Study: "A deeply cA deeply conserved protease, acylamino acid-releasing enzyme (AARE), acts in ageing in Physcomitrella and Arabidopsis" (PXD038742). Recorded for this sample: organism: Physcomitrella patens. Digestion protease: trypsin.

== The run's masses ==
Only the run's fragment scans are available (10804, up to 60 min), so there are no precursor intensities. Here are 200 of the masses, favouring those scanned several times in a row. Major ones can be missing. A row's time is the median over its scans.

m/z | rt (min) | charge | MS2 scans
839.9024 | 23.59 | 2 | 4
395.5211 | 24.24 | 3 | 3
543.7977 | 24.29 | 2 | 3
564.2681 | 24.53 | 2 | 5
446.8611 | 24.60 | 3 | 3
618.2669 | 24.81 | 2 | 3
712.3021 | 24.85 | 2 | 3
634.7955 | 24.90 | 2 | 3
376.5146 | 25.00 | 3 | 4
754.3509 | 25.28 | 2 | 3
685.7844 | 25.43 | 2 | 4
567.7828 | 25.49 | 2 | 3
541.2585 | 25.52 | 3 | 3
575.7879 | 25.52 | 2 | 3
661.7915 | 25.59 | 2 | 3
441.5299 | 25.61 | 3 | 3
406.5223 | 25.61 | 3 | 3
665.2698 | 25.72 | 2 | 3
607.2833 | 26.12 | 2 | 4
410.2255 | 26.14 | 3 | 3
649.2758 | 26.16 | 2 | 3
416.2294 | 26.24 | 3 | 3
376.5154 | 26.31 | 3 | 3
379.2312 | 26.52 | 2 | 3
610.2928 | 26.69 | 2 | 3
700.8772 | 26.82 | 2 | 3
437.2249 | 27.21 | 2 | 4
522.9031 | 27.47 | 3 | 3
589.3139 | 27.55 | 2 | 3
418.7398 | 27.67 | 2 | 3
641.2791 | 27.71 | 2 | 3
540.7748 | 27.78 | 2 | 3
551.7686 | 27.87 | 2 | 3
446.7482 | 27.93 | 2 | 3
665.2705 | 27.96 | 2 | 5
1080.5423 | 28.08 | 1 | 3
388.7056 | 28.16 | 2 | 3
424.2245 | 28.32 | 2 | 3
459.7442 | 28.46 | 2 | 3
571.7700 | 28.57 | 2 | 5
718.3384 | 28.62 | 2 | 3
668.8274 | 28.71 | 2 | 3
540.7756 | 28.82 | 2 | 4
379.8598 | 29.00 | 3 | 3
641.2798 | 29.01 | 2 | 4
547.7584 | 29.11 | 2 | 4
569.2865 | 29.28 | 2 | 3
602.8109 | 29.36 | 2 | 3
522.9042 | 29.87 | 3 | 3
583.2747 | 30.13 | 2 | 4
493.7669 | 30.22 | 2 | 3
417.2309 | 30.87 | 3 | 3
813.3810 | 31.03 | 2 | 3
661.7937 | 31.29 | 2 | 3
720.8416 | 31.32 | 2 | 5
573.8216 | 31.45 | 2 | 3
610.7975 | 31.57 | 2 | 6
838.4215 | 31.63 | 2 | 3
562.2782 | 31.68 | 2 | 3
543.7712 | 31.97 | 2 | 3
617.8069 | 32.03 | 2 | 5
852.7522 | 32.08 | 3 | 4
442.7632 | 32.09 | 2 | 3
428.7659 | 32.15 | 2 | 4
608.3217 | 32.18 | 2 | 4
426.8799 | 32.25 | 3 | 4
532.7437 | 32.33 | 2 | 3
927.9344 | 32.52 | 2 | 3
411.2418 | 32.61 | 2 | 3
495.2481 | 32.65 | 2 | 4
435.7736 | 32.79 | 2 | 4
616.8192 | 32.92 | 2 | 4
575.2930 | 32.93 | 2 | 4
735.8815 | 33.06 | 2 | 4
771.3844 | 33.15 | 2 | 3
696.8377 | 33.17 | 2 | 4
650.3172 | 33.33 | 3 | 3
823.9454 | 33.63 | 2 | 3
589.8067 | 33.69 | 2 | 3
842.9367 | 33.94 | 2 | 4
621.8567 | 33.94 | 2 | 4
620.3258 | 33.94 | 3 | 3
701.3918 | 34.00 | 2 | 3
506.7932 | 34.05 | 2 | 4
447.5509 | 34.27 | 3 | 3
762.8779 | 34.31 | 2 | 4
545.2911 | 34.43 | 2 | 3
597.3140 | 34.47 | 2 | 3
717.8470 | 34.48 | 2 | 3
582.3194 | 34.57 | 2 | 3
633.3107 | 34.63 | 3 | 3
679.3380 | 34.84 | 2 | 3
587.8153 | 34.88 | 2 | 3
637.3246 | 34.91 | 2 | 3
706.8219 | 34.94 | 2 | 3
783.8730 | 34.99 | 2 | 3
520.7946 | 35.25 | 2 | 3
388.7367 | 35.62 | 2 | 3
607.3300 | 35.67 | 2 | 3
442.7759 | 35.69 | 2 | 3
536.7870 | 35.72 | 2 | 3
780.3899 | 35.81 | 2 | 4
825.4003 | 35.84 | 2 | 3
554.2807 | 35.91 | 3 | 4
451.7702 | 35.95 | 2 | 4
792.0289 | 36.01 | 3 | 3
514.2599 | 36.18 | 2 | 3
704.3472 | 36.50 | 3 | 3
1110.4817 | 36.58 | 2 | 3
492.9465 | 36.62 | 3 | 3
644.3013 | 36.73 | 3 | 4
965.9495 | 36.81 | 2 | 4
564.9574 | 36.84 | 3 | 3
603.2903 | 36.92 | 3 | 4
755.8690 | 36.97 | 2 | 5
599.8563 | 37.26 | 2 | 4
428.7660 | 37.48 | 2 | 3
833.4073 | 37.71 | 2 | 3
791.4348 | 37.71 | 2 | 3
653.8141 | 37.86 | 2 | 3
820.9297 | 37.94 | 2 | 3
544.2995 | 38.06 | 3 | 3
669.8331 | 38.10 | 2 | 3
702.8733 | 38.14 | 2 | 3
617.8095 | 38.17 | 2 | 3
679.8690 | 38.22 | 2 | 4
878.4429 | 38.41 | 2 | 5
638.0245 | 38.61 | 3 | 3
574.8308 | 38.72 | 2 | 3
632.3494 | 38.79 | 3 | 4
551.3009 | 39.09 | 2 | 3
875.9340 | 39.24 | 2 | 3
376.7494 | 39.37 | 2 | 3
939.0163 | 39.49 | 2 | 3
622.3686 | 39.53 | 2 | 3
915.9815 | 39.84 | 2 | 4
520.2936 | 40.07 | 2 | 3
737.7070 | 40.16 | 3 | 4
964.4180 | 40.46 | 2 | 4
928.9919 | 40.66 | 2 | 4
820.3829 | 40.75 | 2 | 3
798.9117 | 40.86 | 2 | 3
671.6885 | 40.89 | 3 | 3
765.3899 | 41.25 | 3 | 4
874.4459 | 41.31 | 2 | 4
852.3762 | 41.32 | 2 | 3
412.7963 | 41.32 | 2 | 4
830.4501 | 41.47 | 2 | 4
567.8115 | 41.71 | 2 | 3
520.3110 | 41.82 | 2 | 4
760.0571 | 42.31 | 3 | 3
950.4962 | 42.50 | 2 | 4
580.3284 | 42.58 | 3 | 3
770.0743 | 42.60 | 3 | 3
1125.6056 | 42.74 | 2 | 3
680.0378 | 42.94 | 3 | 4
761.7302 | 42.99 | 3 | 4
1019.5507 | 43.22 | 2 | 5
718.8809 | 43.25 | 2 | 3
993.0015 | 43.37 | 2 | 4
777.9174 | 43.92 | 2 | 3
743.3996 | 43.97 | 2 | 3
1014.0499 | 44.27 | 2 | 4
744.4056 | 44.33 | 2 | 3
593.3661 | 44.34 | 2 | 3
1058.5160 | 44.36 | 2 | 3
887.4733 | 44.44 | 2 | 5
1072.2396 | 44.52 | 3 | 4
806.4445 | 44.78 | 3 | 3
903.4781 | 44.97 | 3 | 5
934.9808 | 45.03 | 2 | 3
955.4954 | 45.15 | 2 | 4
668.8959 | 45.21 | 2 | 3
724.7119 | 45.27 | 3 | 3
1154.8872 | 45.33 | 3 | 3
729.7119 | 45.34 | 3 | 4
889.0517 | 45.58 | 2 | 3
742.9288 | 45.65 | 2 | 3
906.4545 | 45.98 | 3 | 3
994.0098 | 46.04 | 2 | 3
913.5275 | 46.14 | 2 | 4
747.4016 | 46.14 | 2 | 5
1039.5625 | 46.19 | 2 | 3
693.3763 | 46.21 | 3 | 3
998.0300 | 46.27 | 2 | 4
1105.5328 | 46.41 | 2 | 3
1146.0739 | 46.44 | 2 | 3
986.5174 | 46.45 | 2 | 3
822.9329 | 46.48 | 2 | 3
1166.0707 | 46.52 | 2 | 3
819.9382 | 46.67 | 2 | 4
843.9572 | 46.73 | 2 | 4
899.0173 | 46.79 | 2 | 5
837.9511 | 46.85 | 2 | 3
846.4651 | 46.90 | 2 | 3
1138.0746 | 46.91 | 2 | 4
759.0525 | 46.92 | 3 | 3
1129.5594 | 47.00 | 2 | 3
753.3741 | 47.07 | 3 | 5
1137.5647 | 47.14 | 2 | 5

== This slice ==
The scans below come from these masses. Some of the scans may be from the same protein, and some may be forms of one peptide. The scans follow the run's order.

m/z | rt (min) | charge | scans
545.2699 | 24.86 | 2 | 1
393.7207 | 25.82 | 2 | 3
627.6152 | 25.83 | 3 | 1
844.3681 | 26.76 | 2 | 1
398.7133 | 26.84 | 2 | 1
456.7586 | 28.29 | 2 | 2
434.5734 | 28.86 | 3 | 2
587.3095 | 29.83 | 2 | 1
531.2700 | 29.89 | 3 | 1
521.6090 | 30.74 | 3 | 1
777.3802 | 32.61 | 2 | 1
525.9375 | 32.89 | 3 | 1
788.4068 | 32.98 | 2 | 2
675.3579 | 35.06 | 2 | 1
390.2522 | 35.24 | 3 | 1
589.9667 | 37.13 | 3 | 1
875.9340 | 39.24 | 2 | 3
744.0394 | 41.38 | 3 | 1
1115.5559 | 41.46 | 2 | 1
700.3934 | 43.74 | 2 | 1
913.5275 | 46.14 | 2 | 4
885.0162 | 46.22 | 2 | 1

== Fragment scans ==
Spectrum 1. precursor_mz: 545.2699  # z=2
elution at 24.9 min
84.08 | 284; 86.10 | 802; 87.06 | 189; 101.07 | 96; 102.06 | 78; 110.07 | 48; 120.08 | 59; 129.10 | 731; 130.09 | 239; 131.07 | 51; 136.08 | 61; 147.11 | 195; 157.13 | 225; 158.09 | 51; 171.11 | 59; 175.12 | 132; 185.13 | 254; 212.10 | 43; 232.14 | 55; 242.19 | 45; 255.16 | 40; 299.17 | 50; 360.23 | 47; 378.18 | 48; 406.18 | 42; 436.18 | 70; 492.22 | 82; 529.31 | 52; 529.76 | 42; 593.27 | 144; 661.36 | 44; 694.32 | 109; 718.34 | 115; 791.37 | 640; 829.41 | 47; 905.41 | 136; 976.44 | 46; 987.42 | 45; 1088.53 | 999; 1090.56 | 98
Fragment assignments:
| m/z | ion |
|---|---|
| 84.08 | imm(K-NH3) |
| 86.10 | imm(L/I) |
| 87.06 | imm(N) |
| 129.10 | y_1-H2O |
| 147.11 | y_1 |
| 157.13 | a_2 |
| 185.13 | b_2 |
| 212.10 | int(NP) |
| 299.17 | b_3 |
| 492.22 | y_4 |
| 593.27 | y_5 |
| 694.32 | y_6 |
| 791.37 | y_7 |
| 905.41 | y_8 |
| 976.44 | y_9 |
Likeliest peptide: IANPTTGC(cam)QK
Confidence in the match: near certain, 99%
Source protein: 40S ribosomal protein S6 (LOC112292723, A9TKT5, Physcomitrium patens)

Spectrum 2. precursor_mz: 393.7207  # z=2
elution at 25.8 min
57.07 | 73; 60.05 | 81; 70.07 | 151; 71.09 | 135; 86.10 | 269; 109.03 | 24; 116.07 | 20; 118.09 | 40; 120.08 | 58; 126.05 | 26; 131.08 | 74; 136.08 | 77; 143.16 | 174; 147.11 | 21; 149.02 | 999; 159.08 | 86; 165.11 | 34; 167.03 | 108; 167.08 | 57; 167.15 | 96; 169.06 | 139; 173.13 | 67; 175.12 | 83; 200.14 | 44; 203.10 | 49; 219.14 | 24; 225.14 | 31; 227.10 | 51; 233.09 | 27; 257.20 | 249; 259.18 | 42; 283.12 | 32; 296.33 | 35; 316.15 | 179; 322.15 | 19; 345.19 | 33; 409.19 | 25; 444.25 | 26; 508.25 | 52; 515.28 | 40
Fragment assignments:
| m/z | ion |
|---|---|
| 70.07 | imm(P) |
| 86.10 | imm(L/I) |
| 131.08 | a_2 |
| 159.08 | b_2 |
| 316.15 | y_3 |
| 444.25 | y_4 |
| 515.28 | y_5 |
Likeliest peptide: ASLAKPEA
Confidence in the match: near certain, 99%
Source protein: 40S ribosomal protein S6 (LOC112292723, A9TKT5, Physcomitrium patens)

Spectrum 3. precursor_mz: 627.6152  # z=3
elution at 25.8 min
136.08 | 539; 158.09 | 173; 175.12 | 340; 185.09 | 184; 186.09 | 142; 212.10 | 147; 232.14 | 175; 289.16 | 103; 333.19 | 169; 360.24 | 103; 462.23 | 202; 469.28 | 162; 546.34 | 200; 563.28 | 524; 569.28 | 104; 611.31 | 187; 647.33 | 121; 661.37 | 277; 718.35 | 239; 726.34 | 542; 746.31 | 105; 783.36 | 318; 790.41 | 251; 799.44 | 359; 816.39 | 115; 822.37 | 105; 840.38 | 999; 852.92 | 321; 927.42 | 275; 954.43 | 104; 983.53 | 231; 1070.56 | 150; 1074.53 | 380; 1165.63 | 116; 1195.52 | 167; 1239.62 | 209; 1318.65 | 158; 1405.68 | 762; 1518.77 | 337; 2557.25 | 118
Fragment assignments:
| m/z | ion |
|---|---|
| 136.08 | imm(Y) |
| 158.09 | y_1-NH3 |
| 175.12 | y_1 |
| 333.19 | y_3 |
| 462.23 | y_4 |
| 563.28 | y_5 |
| 611.31 | b_5 |
| 726.34 | b_6 |
| 783.36 | y_7 |
| 822.37 | b_7-H2O |
| 840.38 | b_7 |
| 927.42 | y_9 |
| 954.43 | b_8 |
Likeliest peptide: EREPVDNNSGGYTEASR
Confidence in the match: near certain, 99%
Source protein: Uncharacterized protein (LOC112273344, A9T954, Physcomitrium patens)

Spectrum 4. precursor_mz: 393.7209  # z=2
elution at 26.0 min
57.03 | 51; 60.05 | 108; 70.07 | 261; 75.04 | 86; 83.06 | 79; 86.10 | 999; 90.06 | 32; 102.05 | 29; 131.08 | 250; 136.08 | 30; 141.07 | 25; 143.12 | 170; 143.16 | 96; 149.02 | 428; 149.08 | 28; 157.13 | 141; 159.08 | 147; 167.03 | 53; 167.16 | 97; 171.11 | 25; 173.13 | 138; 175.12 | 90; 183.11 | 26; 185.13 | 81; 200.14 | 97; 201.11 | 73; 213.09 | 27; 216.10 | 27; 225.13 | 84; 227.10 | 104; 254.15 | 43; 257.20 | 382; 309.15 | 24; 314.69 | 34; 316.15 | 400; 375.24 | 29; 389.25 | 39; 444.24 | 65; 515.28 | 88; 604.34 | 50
Same precursor as scan 2 and at about the same time. Shared peaks include that scan's b_2, y_3, y_4 and y_5.
Fragment assignments:
| m/z | ion |
|---|---|
| 70.07 | imm(P) |
| 86.10 | imm(L/I) |
| 90.06 | y_1 |
| 102.05 | imm(E) |
| 131.08 | a_2 |
| 141.07 | b_2-H2O |
| 157.13 | int(LA-CO) |
| 159.08 | b_2 |
| 185.13 | int(LA) |
| 200.14 | int(AK) |
| 227.10 | int(PE) |
| 254.15 | b_3-H2O |
| 314.69 | y_6(2+) |
| 316.15 | y_3 |
| 444.24 | y_4 |
| 515.28 | y_5 |
Likeliest peptide: ASLAKPEA
Confidence in the match: near certain, 99%
Source protein: 40S ribosomal protein S6 (LOC112292723, A9TKT5, Physcomitrium patens)

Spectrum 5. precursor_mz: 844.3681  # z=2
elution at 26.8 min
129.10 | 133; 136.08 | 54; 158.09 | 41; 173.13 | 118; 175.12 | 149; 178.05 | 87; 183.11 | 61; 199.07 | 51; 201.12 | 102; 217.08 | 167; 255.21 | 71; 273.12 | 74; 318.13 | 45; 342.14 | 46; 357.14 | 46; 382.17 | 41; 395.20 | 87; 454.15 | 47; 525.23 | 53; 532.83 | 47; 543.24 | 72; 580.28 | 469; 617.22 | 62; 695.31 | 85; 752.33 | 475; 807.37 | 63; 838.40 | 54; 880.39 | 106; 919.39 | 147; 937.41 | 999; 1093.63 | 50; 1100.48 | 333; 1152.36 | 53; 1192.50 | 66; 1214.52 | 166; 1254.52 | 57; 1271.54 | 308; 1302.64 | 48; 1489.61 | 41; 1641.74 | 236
Fragment assignments:
| m/z | ion |
|---|---|
| 136.08 | imm(Y) |
| 158.09 | y_1-NH3 |
| 173.13 | a_2 |
| 175.12 | y_1 |
| 183.11 | b_2-H2O |
| 199.07 | int(TD-H2O) |
| 201.12 | b_2 |
| 217.08 | int(TD) |
| 273.12 | int(TGN) |
| 318.13 | int(TDT) |
| 395.20 | y_3 |
| 580.28 | y_5 |
| 695.31 | y_6 |
| 752.33 | y_7 |
| 880.39 | y_8 |
| 937.41 | y_9 |
| 1100.48 | y_10 |
| 1214.52 | y_11 |
| 1254.52 | y_12-NH3 |
| 1271.54 | y_12 |
Likeliest peptide: VTDTGNYGQGDGQGYR
Confidence in the match: near certain, 99%
Source protein: Uncharacterized protein (LOC112273344, A9T954, Physcomitrium patens)

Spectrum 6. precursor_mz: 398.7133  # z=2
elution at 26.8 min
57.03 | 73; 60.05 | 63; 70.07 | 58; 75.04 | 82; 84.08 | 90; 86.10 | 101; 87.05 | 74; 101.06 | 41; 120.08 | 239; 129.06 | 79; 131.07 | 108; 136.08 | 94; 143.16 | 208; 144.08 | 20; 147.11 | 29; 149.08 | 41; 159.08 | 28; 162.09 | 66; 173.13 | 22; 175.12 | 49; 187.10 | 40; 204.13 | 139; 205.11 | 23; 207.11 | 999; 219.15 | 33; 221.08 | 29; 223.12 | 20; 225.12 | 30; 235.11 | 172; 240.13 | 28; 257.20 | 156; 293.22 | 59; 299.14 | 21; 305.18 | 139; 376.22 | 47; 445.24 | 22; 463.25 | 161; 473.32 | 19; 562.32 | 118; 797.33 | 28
Fragment assignments:
| m/z | ion |
|---|---|
| 84.08 | imm(K-NH3) |
| 120.08 | imm(F) |
| 147.11 | y_1 |
| 159.08 | int(SA) |
| 204.13 | y_2 |
| 207.11 | a_2 |
| 235.11 | b_2 |
| 305.18 | y_3 |
| 376.22 | y_4 |
| 445.24 | y_5-H2O |
| 463.25 | y_5 |
| 562.32 | y_6 |
Likeliest peptide: SFVSATGK
Confidence in the match: near certain, 99%
Source protein: 40S ribosomal protein S6 (LOC112292723, A9TKT5, Physcomitrium patens)

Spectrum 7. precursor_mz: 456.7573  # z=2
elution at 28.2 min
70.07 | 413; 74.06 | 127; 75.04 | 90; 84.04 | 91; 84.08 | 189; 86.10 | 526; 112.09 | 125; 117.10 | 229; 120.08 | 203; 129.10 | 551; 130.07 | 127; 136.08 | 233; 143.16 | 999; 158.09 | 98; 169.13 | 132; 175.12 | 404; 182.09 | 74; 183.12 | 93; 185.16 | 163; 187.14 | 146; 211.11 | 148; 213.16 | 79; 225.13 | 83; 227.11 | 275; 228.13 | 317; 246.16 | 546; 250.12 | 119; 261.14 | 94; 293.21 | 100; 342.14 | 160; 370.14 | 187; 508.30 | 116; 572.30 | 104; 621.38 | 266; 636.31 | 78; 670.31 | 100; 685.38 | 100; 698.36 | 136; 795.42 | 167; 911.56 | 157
Fragment assignments:
| m/z | ion |
|---|---|
| 84.04 | imm(Q-NH3) |
| 86.10 | imm(L/I) |
| 112.09 | imm(R-NH3) |
| 158.09 | y_1-NH3 |
| 175.12 | y_1 |
| 211.11 | b_2-NH3 |
| 228.13 | b_2 |
| 508.30 | y_4-CH4SO |
| 572.30 | y_4 |
| 621.38 | y_5-CH4SO |
| 685.38 | y_5 |
Likeliest peptide: VQLLM(ox)HR
Confidence in the match: toss-up, 60%
Alternatives: something unlisted, toss-up, 40%
Source protein: 40S ribosomal protein S6 (LOC112292723, A9TKT5, Physcomitrium patens), if the peptide is right

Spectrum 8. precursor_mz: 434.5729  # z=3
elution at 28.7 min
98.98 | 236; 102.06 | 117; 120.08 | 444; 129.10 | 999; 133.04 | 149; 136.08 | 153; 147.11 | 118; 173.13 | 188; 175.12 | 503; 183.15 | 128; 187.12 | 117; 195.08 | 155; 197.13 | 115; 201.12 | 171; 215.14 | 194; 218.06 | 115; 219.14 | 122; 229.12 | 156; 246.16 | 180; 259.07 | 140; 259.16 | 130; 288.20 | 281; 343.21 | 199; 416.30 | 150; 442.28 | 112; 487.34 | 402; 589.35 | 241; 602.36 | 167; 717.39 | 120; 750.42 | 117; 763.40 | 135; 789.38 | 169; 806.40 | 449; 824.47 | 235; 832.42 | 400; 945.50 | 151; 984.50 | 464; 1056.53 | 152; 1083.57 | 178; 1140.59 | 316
Fragment assignments:
| m/z | ion |
|---|---|
| 102.06 | imm(E) |
| 175.12 | y_1 |
| 288.20 | y_2 |
| 416.30 | y_3 |
| 487.34 | y_4 |
| 602.36 | y_5 |
| 717.39 | y_6 |
| 832.42 | y_7 |
| 945.50 | y_8 |
| 1056.53 | y_9-H2O |
Likeliest peptide: KVEIDDDAKLR
Confidence in the match: near certain, 99%
Source protein: 40S ribosomal protein S6 (LOC112292723, A9TKT5, Physcomitrium patens)
Probable second peptide in the scan: C(cam)GVC(cam)GPPLRER, charge 3, m/z 434.21; its peaks: b_2 218.06, y_7 824.47, y_8 984.50, y_9 1083.57, y_10 1140.59

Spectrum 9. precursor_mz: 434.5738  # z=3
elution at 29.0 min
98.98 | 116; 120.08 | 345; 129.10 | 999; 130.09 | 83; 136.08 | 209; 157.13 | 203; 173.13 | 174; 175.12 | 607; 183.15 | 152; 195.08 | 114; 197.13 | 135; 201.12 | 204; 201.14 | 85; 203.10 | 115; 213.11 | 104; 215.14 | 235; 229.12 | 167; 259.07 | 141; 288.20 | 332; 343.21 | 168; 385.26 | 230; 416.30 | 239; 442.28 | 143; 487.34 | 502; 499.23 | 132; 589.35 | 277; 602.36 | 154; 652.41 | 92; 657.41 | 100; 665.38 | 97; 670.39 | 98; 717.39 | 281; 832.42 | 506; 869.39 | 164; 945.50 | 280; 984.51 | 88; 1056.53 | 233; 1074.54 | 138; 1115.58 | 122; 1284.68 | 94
Same precursor as scan 8 and at about the same time. The peaks in common include scan 8's y_1, y_2, y_3, y_4, y_5, y_6, y_7 and y_8.
Fragment assignments:
| m/z | ion |
|---|---|
| 175.12 | y_1 |
| 288.20 | y_2 |
| 416.30 | y_3 |
| 487.34 | y_4 |
| 602.36 | y_5 |
| 717.39 | y_6 |
| 832.42 | y_7 |
| 869.39 | b_8-NH3 |
| 945.50 | y_8 |
| 1056.53 | y_9-H2O |
| 1074.54 | y_9 |
Likeliest peptide: KVEIDDDAKLR
Confidence in the match: near certain, 99%
Source protein: 40S ribosomal protein S6 (LOC112292723, A9TKT5, Physcomitrium patens)

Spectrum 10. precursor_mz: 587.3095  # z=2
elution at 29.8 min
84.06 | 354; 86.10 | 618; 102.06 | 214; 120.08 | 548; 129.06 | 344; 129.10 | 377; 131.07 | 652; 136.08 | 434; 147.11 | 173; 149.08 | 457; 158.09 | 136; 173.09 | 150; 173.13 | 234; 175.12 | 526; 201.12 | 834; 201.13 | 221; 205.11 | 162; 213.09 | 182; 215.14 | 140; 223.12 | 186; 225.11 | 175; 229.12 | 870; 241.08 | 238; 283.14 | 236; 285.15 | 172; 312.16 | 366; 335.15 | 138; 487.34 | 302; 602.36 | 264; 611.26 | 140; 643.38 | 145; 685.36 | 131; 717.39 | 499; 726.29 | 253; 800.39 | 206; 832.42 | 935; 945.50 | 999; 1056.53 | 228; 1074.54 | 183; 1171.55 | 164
Against scan 8, this peptide measures about 128.09 Da lighter. The peaks in common include scan 8's y_1, y_4, y_5, y_6, y_7 and y_8.
Fragment assignments:
| m/z | ion |
|---|---|
| 86.10 | imm(L/I) |
| 102.06 | imm(E) |
| 158.09 | y_1-NH3 |
| 175.12 | y_1 |
| 201.12 | a_2 |
| 229.12 | b_2 |
| 487.34 | y_4 |
| 602.36 | y_5 |
| 717.39 | y_6 |
| 832.42 | y_7 |
| 945.50 | y_8 |
| 1056.53 | y_9-H2O |
| 1074.54 | y_9 |
Likeliest peptide: VEIDDDAKLR
Confidence in the match: near certain, 99%
Source protein: 40S ribosomal protein S6 (LOC112292723, A9TKT5, Physcomitrium patens)

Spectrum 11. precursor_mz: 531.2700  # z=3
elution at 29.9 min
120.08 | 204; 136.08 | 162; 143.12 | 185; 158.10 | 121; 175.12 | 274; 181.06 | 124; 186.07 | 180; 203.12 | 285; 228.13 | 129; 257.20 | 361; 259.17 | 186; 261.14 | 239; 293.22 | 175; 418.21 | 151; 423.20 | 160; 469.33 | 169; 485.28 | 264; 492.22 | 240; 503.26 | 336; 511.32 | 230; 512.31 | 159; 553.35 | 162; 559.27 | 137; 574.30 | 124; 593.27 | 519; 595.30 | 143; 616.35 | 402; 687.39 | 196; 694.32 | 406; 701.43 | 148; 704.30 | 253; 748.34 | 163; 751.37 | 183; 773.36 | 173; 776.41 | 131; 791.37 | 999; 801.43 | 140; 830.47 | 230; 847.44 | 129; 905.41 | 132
Relative to scan 1, this peptide measures about 502.26 Da heavier. Shared peaks include that scan's y_4, y_5, y_6, y_7 and y_8. Moved by the same mass: scan 1's b_2 to 687.39 (b_6 here), b_3 to 801.43 (b_7 here).
Fragment assignments:
| m/z | ion |
|---|---|
| 492.22 | y_4 |
| 503.26 | b_4 |
| 593.27 | y_5 |
| 616.35 | b_5 |
| 687.39 | b_6 |
| 694.32 | y_6 |
| 773.36 | y_7-H2O |
| 791.37 | y_7 |
| 801.43 | b_7 |
| 905.41 | y_8 |
Likeliest peptide: M(ox)KLNIANPTTGC(cam)QK
Confidence in the match: near certain, 99%
Source protein: 40S ribosomal protein S6 (LOC112292723, A9TKT5, Physcomitrium patens)

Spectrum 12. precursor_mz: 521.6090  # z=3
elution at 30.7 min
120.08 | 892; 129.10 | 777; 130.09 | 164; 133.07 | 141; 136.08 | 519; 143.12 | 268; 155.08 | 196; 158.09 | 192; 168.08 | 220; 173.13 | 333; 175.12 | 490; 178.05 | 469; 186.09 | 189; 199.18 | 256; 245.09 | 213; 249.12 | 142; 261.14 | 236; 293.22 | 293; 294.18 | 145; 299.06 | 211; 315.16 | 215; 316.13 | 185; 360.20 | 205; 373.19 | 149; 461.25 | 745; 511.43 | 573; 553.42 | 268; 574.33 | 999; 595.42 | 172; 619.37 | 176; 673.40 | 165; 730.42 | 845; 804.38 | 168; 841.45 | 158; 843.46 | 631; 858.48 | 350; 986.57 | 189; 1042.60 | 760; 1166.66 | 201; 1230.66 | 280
Fragment assignments:
| m/z | ion |
|---|---|
| 120.08 | imm(F) |
| 158.09 | a_2 |
| 168.08 | b_2-H2O |
| 175.12 | y_1 |
| 186.09 | b_2 |
| 245.09 | int(PM(ox)) |
| 316.13 | b_3-NH3 |
| 360.20 | y_3 |
| 373.19 | int(PM(ox)K) |
| 461.25 | y_4 |
| 574.33 | y_5 |
| 673.40 | y_6 |
| 730.42 | y_7 |
| 841.45 | y_8-NH3 |
| 858.48 | y_8 |
| 986.57 | y_9 |
| 1166.66 | y_11-CH4SO |
| 1230.66 | y_11 |
Likeliest peptide: QGFPM(ox)KQGVLTQGR
Confidence in the match: near certain, 99%
Source protein: 40S ribosomal protein S6 (LOC112292723, A9TKT5, Physcomitrium patens)

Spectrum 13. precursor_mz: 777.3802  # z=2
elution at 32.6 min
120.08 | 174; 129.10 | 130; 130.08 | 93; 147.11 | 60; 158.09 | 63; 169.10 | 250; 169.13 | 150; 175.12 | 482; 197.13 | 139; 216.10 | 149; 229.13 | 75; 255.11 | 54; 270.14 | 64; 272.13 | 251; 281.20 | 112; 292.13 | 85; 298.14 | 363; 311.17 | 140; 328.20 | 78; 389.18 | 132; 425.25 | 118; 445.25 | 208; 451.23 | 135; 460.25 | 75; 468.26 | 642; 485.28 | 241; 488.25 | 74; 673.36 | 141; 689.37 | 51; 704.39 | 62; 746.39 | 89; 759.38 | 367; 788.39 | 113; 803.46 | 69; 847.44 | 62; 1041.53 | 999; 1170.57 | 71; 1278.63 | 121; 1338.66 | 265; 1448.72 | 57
Fragment assignments:
| m/z | ion |
|---|---|
| 158.09 | y_1-NH3 |
| 175.12 | y_1 |
| 216.10 | b_2 |
| 298.14 | int(PAE) |
| 445.25 | y_4 |
| 673.36 | y_6 |
| 788.39 | y_7 |
| 1041.53 | y_10 |
| 1170.57 | y_11 |
| 1338.66 | y_13 |
| 1448.72 | y_14-H2O |
Likeliest peptide: SQPAEPGVDLDGNVR
Confidence in the match: near certain, 98%
Source protein: Uncharacterized protein (LOC112273344, A9T954, Physcomitrium patens)

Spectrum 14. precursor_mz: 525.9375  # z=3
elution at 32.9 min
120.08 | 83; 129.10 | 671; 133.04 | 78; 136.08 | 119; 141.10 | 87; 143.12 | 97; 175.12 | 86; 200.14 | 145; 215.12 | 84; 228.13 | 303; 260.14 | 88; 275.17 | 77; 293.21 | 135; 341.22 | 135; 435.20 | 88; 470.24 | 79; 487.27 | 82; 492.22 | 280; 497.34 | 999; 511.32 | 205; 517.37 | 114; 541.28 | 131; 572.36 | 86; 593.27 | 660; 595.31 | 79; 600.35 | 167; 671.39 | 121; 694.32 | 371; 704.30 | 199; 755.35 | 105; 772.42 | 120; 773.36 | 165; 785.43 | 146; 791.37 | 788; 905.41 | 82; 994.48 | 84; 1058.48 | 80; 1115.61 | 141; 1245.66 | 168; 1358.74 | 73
Against scan 11, the neutral mass is about 16.00 Da lighter. Shared peaks include that scan's y_4, y_5, y_6, y_7 and y_8. Shifted by that mass: scan 11's b_4 to 487.27, b_5 to 600.35, b_6 to 671.39, b_7 to 785.43.
Fragment assignments:
| m/z | ion |
|---|---|
| 129.10 | y_1-H2O |
| 133.04 | imm(C(cam)) |
| 200.14 | int(LN-CO) |
| 228.13 | int(LN) |
| 260.14 | b_2 |
| 275.17 | y_2 |
| 341.22 | int(LNI) |
| 435.20 | y_3 |
| 470.24 | b_4-NH3 |
| 487.27 | b_4 |
| 492.22 | y_4 |
| 572.36 | a_5 |
| 593.27 | y_5 |
| 600.35 | b_5 |
| 671.39 | b_6 |
| 694.32 | y_6 |
| 773.36 | y_7-H2O |
| 785.43 | b_7 |
| 791.37 | y_7 |
| 905.41 | y_8 |
Likeliest peptide: MKLNIANPTTGC(cam)QK
Confidence in the match: near certain, 99%
Source protein: 40S ribosomal protein S6 (LOC112292723, A9TKT5, Physcomitrium patens)

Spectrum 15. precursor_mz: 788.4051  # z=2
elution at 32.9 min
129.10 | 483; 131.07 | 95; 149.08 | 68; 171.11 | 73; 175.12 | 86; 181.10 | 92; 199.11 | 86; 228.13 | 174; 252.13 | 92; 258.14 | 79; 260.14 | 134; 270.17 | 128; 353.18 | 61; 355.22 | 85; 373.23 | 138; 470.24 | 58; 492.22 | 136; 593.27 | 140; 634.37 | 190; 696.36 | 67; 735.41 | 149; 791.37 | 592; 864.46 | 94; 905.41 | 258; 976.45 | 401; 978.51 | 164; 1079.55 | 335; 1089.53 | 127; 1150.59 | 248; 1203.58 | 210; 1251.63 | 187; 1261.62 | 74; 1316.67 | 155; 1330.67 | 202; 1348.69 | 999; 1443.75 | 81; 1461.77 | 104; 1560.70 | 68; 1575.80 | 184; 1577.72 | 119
Same neutral mass as scan 14, at another charge and at about the same time. The peaks in common include scan 14's b_2, y_4, y_5, y_7 and y_8.
Fragment assignments:
| m/z | ion |
|---|---|
| 129.10 | y_1-H2O |
| 258.14 | y_2-NH3 |
| 260.14 | b_2 |
| 355.22 | b_3-H2O |
| 373.23 | b_3 |
| 470.24 | b_4-NH3 |
| 492.22 | y_4 |
| 593.27 | y_5 |
| 791.37 | y_7 |
| 905.41 | y_8 |
| 976.45 | y_9 |
| 1089.53 | y_10 |
| 1203.58 | y_11 |
| 1316.67 | y_12 |
| 1575.80 | prec |
Likeliest peptide: MKLNIANPTTGC(cam)QK
Confidence in the match: near certain, 99%
Source protein: 40S ribosomal protein S6 (LOC112292723, A9TKT5, Physcomitrium patens)

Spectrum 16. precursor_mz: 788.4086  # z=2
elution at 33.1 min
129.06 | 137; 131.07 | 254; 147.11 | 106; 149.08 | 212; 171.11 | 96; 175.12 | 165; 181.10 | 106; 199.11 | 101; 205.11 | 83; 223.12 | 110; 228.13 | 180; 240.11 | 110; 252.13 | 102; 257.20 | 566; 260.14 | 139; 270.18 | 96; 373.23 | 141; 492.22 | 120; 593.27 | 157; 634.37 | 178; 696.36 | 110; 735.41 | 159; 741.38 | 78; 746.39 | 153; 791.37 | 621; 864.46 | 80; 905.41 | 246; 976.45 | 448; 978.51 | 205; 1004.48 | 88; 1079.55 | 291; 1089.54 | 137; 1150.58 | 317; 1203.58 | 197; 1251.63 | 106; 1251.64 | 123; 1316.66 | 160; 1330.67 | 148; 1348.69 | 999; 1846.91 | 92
Same precursor as scan 15 and at about the same time. The peaks in common include scan 15's y_4, y_5, y_7, y_8, y_9, y_10, y_11 and y_12.
Fragment assignments:
| m/z | ion |
|---|---|
| 260.14 | b_2 |
| 373.23 | b_3 |
| 492.22 | y_4 |
| 593.27 | y_5 |
| 791.37 | y_7 |
| 905.41 | y_8 |
| 976.45 | y_9 |
| 1089.54 | y_10 |
| 1203.58 | y_11 |
| 1316.66 | y_12 |
Likeliest peptide: MKLNIANPTTGC(cam)QK
Confidence in the match: very likely, 90%
Source protein: 40S ribosomal protein S6 (LOC112292723, A9TKT5, Physcomitrium patens)

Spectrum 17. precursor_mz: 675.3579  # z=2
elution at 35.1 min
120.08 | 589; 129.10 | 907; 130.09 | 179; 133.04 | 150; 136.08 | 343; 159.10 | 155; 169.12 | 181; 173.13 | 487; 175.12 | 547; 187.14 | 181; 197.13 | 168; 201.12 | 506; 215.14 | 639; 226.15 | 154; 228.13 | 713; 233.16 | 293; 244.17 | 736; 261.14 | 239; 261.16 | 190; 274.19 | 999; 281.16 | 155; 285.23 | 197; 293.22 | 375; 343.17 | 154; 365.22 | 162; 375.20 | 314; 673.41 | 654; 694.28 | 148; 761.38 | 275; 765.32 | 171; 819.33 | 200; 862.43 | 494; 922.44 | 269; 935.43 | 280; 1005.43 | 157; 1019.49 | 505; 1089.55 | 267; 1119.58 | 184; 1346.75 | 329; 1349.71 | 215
Fragment assignments:
| m/z | ion |
|---|---|
| 120.08 | imm(F) |
| 175.12 | y_1 |
| 233.16 | a_2 |
| 261.16 | b_2 |
| 274.19 | y_2 |
| 375.20 | b_3 |
| 761.38 | y_6 |
| 862.43 | y_7 |
| 1089.55 | y_9 |
| 1349.71 | prec |
Likeliest peptide: LFNLTKEDDVR
Confidence in the match: near certain, 99%
Source protein: 40S ribosomal protein S6 (LOC112292723, A9TKT5, Physcomitrium patens)

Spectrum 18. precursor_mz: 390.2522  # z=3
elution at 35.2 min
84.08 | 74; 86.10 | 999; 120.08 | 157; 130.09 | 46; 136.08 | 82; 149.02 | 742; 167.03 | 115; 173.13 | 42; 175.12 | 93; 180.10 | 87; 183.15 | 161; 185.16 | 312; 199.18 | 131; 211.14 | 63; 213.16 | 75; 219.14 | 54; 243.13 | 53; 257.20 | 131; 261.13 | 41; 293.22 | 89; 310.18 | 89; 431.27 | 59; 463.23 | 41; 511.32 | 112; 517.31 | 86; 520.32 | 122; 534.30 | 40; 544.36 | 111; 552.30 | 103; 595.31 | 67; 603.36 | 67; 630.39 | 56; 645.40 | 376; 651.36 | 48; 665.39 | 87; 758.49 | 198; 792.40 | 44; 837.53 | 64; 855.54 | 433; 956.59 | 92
Fragment assignments:
| m/z | ion |
|---|---|
| 84.08 | imm(K-NH3) |
| 86.10 | imm(L/I) |
| 130.09 | y_1-NH3 |
| 183.15 | int(PL-CO) |
| 185.16 | a_2 |
| 211.14 | int(PL) |
| 213.16 | b_2 |
| 431.27 | y_3 |
| 544.36 | y_4 |
| 645.40 | y_5 |
| 758.49 | y_6 |
| 837.53 | y_7-H2O |
| 855.54 | y_7 |
| 956.59 | y_8 |
Likeliest peptide: LVTPLTLQRK
Confidence in the match: near certain, 99%
Source protein: 40S ribosomal protein S6 (LOC112292723, A9TKT5, Physcomitrium patens)

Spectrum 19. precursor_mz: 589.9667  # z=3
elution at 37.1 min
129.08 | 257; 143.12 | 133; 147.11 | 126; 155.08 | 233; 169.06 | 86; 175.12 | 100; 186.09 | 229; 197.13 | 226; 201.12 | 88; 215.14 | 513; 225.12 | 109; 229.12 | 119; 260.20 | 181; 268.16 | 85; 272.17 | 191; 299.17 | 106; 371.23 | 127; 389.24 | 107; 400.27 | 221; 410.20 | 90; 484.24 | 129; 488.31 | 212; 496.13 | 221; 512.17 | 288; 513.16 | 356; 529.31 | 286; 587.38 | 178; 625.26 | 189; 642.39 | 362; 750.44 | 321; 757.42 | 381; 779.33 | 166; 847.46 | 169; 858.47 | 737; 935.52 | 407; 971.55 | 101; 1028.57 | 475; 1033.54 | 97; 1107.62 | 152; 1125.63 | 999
Fragment assignments:
| m/z | ion |
|---|---|
| 155.08 | int(PG) |
| 169.06 | b_2-NH3 |
| 175.12 | y_1 |
| 186.09 | b_2 |
| 197.13 | int(LT-H2O) |
| 201.12 | int(DL-CO) |
| 215.14 | int(LT) |
| 229.12 | int(DL) |
| 268.16 | int(LPG) |
| 272.17 | y_2 |
| 371.23 | int(IEK) |
| 400.27 | y_3 |
| 484.24 | int(PGLTD) |
| 512.17 | b_5-H2O |
| 513.16 | b_5-NH3 |
| 529.31 | y_4 |
| 625.26 | b_6-H2O |
| 642.39 | y_5 |
| 757.42 | y_6 |
| 779.33 | b_8-H2O |
| 858.47 | y_7 |
| 971.55 | y_8 |
| 1028.57 | y_9 |
| 1107.62 | y_10-H2O |
| 1125.63 | y_10 |
Likeliest peptide: QGDNDLPGLTDIEKPR
Confidence in the match: near certain, 99%
Source protein: 40S ribosomal protein S6 (LOC112292723, A9TKT5, Physcomitrium patens)
Probable second peptide in the scan: EIGQYVVEIK, charge 2, m/z 589.33; its peaks: y_1 147.11, y_2 260.20, y_3 389.24, y_4 488.31, y_5 587.38, y_6 750.44, y_8 935.52

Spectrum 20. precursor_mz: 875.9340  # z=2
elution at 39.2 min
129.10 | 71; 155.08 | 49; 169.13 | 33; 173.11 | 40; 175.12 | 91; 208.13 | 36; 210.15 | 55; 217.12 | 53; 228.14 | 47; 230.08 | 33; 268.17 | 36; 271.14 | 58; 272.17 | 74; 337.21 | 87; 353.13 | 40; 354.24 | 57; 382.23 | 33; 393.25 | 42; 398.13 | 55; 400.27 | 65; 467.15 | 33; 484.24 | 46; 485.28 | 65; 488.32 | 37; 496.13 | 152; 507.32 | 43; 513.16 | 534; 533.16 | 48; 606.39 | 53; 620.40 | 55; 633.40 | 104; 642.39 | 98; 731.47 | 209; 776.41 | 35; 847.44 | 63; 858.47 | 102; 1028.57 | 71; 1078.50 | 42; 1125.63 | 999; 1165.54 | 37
Against scan 19, this peptide measures about 17.02 Da lighter. Shared peaks include scan 19's y_1, y_2, y_3, y_5, y_7, y_9 and y_10.
Fragment assignments:
| m/z | ion |
|---|---|
| 155.08 | int(PG) |
| 175.12 | y_1 |
| 230.08 | int(DN) |
| 268.17 | int(LPG) |
| 272.17 | y_2 |
| 398.13 | b_4 |
| 400.27 | y_3 |
| 484.24 | int(PGLTD) |
| 496.13 | b_5-NH3 |
| 513.16 | b_5 |
| 642.39 | y_5 |
| 858.47 | y_7 |
| 1028.57 | y_9 |
| 1125.63 | y_10 |
Likeliest peptide: (pyro)-QGDNDLPGLTDIEKPR
Confidence in the match: near certain, 99%
Source protein: 40S ribosomal protein S6 (LOC112292723, A9TKT5, Physcomitrium patens)

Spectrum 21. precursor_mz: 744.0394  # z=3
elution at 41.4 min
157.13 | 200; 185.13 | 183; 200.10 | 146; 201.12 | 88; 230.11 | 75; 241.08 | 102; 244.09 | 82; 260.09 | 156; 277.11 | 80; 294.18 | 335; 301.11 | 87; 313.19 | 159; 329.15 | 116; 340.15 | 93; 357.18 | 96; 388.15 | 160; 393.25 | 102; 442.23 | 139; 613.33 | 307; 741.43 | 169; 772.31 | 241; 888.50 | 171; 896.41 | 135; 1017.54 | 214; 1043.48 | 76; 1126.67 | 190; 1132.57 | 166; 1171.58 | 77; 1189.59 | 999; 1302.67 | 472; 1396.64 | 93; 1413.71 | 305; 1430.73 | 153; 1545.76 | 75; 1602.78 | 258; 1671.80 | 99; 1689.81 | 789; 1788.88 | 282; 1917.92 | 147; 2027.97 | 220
Fragment assignments:
| m/z | ion |
|---|---|
| 157.13 | a_2 |
| 185.13 | b_2 |
| 200.10 | int(AQ) |
| 244.09 | int(DQ) |
| 260.09 | int(SGD) |
| 294.18 | y_2 |
| 301.11 | int(GDQ) |
| 313.19 | b_3 |
| 329.15 | int(AQE) |
| 357.18 | int(QEV) |
| 388.15 | int(SGDQ) |
| 393.25 | y_3 |
| 442.23 | b_4 |
| 613.33 | y_5 |
| 741.43 | y_6 |
| 888.50 | y_7 |
| 1017.54 | y_8 |
| 1132.57 | y_9 |
| 1171.58 | y_10-H2O |
| 1189.59 | y_10 |
| 1302.67 | y_11 |
| 1413.71 | y_12-NH3 |
| 1430.73 | y_12 |
| 1545.76 | y_13 |
| 1602.78 | y_14 |
| 1671.80 | y_15-H2O |
| 1689.81 | y_15 |
| 1788.88 | y_16 |
| 1917.92 | y_17 |
| 2027.97 | y_18-H2O |
Likeliest peptide: LAQEVSGDQLGDEFKGYVFK
Confidence in the match: near certain, 99%
Source protein: 40S ribosomal protein S6 (LOC112292723, A9TKT5, Physcomitrium patens)

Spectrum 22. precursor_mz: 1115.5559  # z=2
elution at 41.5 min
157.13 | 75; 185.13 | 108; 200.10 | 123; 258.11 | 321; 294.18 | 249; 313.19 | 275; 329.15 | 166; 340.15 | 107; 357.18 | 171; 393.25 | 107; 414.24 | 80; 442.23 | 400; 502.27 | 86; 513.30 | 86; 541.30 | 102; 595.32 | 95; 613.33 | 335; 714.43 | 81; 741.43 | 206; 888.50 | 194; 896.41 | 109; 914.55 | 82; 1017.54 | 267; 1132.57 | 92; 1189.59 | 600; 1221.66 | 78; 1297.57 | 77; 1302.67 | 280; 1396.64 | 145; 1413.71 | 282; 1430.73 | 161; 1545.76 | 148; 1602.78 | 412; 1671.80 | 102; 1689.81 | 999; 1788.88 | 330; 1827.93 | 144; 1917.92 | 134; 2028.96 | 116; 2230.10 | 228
Same neutral mass as scan 21, in a different charge state and at about the same time. Shared peaks include that scan's y_10, y_11, y_12, y_13, y_14, y_15, y_16 and y_17.
Fragment assignments:
| m/z | ion |
|---|---|
| 157.13 | a_2 |
| 185.13 | b_2 |
| 200.10 | int(AQ) |
| 258.11 | int(QE) |
| 294.18 | y_2 |
| 313.19 | b_3 |
| 329.15 | int(AQE) |
| 357.18 | int(QEV) |
| 393.25 | y_3 |
| 414.24 | a_4 |
| 442.23 | b_4 |
| 513.30 | a_5 |
| 541.30 | b_5 |
| 613.33 | y_5 |
| 741.43 | y_6 |
| 888.50 | y_7 |
| 1017.54 | y_8 |
| 1132.57 | y_9 |
| 1189.59 | y_10 |
| 1302.67 | y_11 |
| 1413.71 | y_12-NH3 |
| 1430.73 | y_12 |
| 1545.76 | y_13 |
| 1602.78 | y_14 |
| 1671.80 | y_15-H2O |
| 1689.81 | y_15 |
| 1788.88 | y_16 |
| 1917.92 | y_17 |
| 2028.96 | y_18-NH3 |
| 2230.10 | prec |
Likeliest peptide: LAQEVSGDQLGDEFKGYVFK
Confidence in the match: near certain, 99%
Source protein: 40S ribosomal protein S6 (LOC112292723, A9TKT5, Physcomitrium patens)

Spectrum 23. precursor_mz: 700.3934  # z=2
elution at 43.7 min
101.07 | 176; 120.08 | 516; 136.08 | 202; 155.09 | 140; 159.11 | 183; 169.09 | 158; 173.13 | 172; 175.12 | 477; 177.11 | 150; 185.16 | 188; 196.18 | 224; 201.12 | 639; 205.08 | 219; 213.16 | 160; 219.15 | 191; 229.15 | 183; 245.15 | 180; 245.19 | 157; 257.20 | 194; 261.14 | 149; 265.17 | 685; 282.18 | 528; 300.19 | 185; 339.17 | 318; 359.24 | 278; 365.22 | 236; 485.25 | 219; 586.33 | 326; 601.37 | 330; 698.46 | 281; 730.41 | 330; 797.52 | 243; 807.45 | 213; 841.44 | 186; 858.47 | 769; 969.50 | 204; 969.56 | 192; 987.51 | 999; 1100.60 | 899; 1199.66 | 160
Fragment assignments:
| m/z | ion |
|---|---|
| 173.13 | a_2 |
| 175.12 | y_1 |
| 185.16 | int(VL-CO) |
| 213.16 | int(VL) |
| 282.18 | b_3-H2O |
| 300.19 | b_3 |
| 359.24 | y_3 |
| 485.25 | y_8-H2O(2+) |
| 601.37 | y_5 |
| 730.41 | y_6 |
| 841.44 | y_7-NH3 |
| 858.47 | y_7 |
| 969.50 | y_8-H2O |
| 987.51 | y_8 |
| 1100.60 | y_9 |
| 1199.66 | y_10 |
Likeliest peptide: ISVLEQELEALR
Confidence in the match: near certain, 99%
Source protein: Uncharacterized protein (LOC112293578, A0A2K1J9K2, Physcomitrium patens)

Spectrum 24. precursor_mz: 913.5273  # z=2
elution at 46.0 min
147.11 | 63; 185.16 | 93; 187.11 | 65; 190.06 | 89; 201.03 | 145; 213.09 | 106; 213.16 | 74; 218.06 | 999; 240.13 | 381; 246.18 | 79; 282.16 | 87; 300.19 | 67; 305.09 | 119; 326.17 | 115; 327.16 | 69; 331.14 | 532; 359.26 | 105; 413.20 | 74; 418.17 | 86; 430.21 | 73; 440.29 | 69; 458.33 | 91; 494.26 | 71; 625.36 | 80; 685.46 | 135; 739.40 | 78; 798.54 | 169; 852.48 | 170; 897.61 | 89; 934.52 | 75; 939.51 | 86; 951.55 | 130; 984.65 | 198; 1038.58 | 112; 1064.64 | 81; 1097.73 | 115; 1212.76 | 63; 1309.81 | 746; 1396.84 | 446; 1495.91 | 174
Fragment assignments:
| m/z | ion |
|---|---|
| 147.11 | y_1 |
| 185.16 | int(IV-CO) |
| 187.11 | int(VS) |
| 190.06 | a_2 |
| 213.09 | int(PD) |
| 213.16 | int(IV) |
| 218.06 | b_2 |
| 246.18 | y_2 |
| 300.19 | int(IVS) |
| 326.17 | int(PDL) |
| 331.14 | b_3 |
| 359.26 | y_3 |
| 413.20 | int(SPDL) |
| 430.21 | b_4 |
| 440.29 | int(VLNL) |
| 458.33 | y_4 |
| 625.36 | int(PDLSVL) |
| 685.46 | y_6 |
| 798.54 | y_7 |
| 897.61 | y_8 |
| 984.65 | y_9 |
| 1097.73 | y_10 |
| 1212.76 | y_11 |
| 1309.81 | y_12 |
| 1396.84 | y_13 |
| 1495.91 | y_14 |
Likeliest peptide: GC(cam)IVSPDLSVLNLVIVK
Confidence in the match: near certain, 99%
Source protein: 40S ribosomal protein S6 (LOC112292723, A9TKT5, Physcomitrium patens)

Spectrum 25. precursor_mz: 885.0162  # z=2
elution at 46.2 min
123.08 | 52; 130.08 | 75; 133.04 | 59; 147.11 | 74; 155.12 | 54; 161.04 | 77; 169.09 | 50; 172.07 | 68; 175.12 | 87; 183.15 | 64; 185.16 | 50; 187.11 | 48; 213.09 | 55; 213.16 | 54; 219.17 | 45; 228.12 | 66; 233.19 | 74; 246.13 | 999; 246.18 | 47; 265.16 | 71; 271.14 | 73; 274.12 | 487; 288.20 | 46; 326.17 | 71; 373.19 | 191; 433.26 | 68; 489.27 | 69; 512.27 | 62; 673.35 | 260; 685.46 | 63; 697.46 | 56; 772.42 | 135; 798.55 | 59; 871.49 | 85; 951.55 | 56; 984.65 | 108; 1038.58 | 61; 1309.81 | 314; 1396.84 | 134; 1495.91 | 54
Relative to scan 24, this peptide measures about 57.02 Da lighter. Recurring here: that scan's y_1, y_2, y_6, y_7, y_9, y_12, y_13 and y_14. Moved by the same mass: scan 24's b_3 to 274.12 (b_2 here), b_4 to 373.19 (b_3 here).
Fragment assignments:
| m/z | ion |
|---|---|
| 133.04 | a_1 |
| 147.11 | y_1 |
| 185.16 | int(IV-CO) |
| 187.11 | int(VS) |
| 213.09 | int(PD) |
| 213.16 | int(IV) |
| 246.13 | a_2 |
| 246.18 | y_2 |
| 274.12 | b_2 |
| 326.17 | int(PDL) |
| 373.19 | b_3 |
| 512.27 | int(PDLSV) |
| 685.46 | y_6 |
| 798.55 | y_7 |
| 984.65 | y_9 |
| 1309.81 | y_12 |
| 1396.84 | y_13 |
| 1495.91 | y_14 |
Likeliest peptide: C(cam)IVSPDLSVLNLVIVK
Confidence in the match: near certain, 99%
Source protein: 40S ribosomal protein S6 (LOC112292723, A9TKT5, Physcomitrium patens)

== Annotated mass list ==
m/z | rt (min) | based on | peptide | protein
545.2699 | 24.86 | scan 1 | IANPTTGC(cam)QK | 40S ribosomal protein S6 (A9TKT5)
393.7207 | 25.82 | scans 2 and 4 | ASLAKPEA | 40S ribosomal protein S6 (A9TKT5)
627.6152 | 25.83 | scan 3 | EREPVDNNSGGYTEASR | Uncharacterized protein (A9T954)
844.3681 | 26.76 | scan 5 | VTDTGNYGQGDGQGYR | Uncharacterized protein (A9T954)
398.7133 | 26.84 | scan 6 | SFVSATGK | 40S ribosomal protein S6 (A9TKT5)
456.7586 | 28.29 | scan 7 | VQLLM(ox)HR (uncertain) | 40S ribosomal protein S6 (A9TKT5), if the peptide is right
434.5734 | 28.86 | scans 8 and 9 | KVEIDDDAKLR | 40S ribosomal protein S6 (A9TKT5)
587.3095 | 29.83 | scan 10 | VEIDDDAKLR | 40S ribosomal protein S6 (A9TKT5)
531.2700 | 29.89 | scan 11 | M(ox)KLNIANPTTGC(cam)QK | 40S ribosomal protein S6 (A9TKT5)
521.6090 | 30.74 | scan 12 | QGFPM(ox)KQGVLTQGR | 40S ribosomal protein S6 (A9TKT5)
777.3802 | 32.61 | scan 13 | SQPAEPGVDLDGNVR | Uncharacterized protein (A9T954)
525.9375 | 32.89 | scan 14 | MKLNIANPTTGC(cam)QK | 40S ribosomal protein S6 (A9TKT5)
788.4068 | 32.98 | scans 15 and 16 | MKLNIANPTTGC(cam)QK | 40S ribosomal protein S6 (A9TKT5)
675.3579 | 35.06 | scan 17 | LFNLTKEDDVR | 40S ribosomal protein S6 (A9TKT5)
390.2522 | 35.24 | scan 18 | LVTPLTLQRK | 40S ribosomal protein S6 (A9TKT5)
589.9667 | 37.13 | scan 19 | QGDNDLPGLTDIEKPR | 40S ribosomal protein S6 (A9TKT5)
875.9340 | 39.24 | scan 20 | (pyro)-QGDNDLPGLTDIEKPR | 40S ribosomal protein S6 (A9TKT5)
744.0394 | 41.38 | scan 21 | LAQEVSGDQLGDEFKGYVFK | 40S ribosomal protein S6 (A9TKT5)
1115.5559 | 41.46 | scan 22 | LAQEVSGDQLGDEFKGYVFK | 40S ribosomal protein S6 (A9TKT5)
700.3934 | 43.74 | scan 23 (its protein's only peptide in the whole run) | ISVLEQELEALR | Uncharacterized protein (A0A2K1J9K2) (rests on one peptide)
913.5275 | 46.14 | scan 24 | GC(cam)IVSPDLSVLNLVIVK | 40S ribosomal protein S6 (A9TKT5)
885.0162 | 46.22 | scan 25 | C(cam)IVSPDLSVLNLVIVK | 40S ribosomal protein S6 (A9TKT5)

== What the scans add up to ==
- Scans 1, 2, 4, 6, 8, 9, 10, 11, 12, 14, 15, 16, 17, 18, 19, 20, 21, 22, 24 and 25: 13 peptides of 40S ribosomal protein S6 (LOC112292723, A9TKT5, Physcomitrium patens). These scans cover residues 1-25, 32-51, 59-72, 101-133, 146-156, 165-172, 183-192 and 240-247 of its 247 residues. Scan 7 may belong here too.
- Scans 3, 5 and 13: 3 peptides of Uncharacterized protein (LOC112273344, A9T954, Physcomitrium patens). These scans cover residues 153-168, 462-478 and 693-707 of its 1010 residues.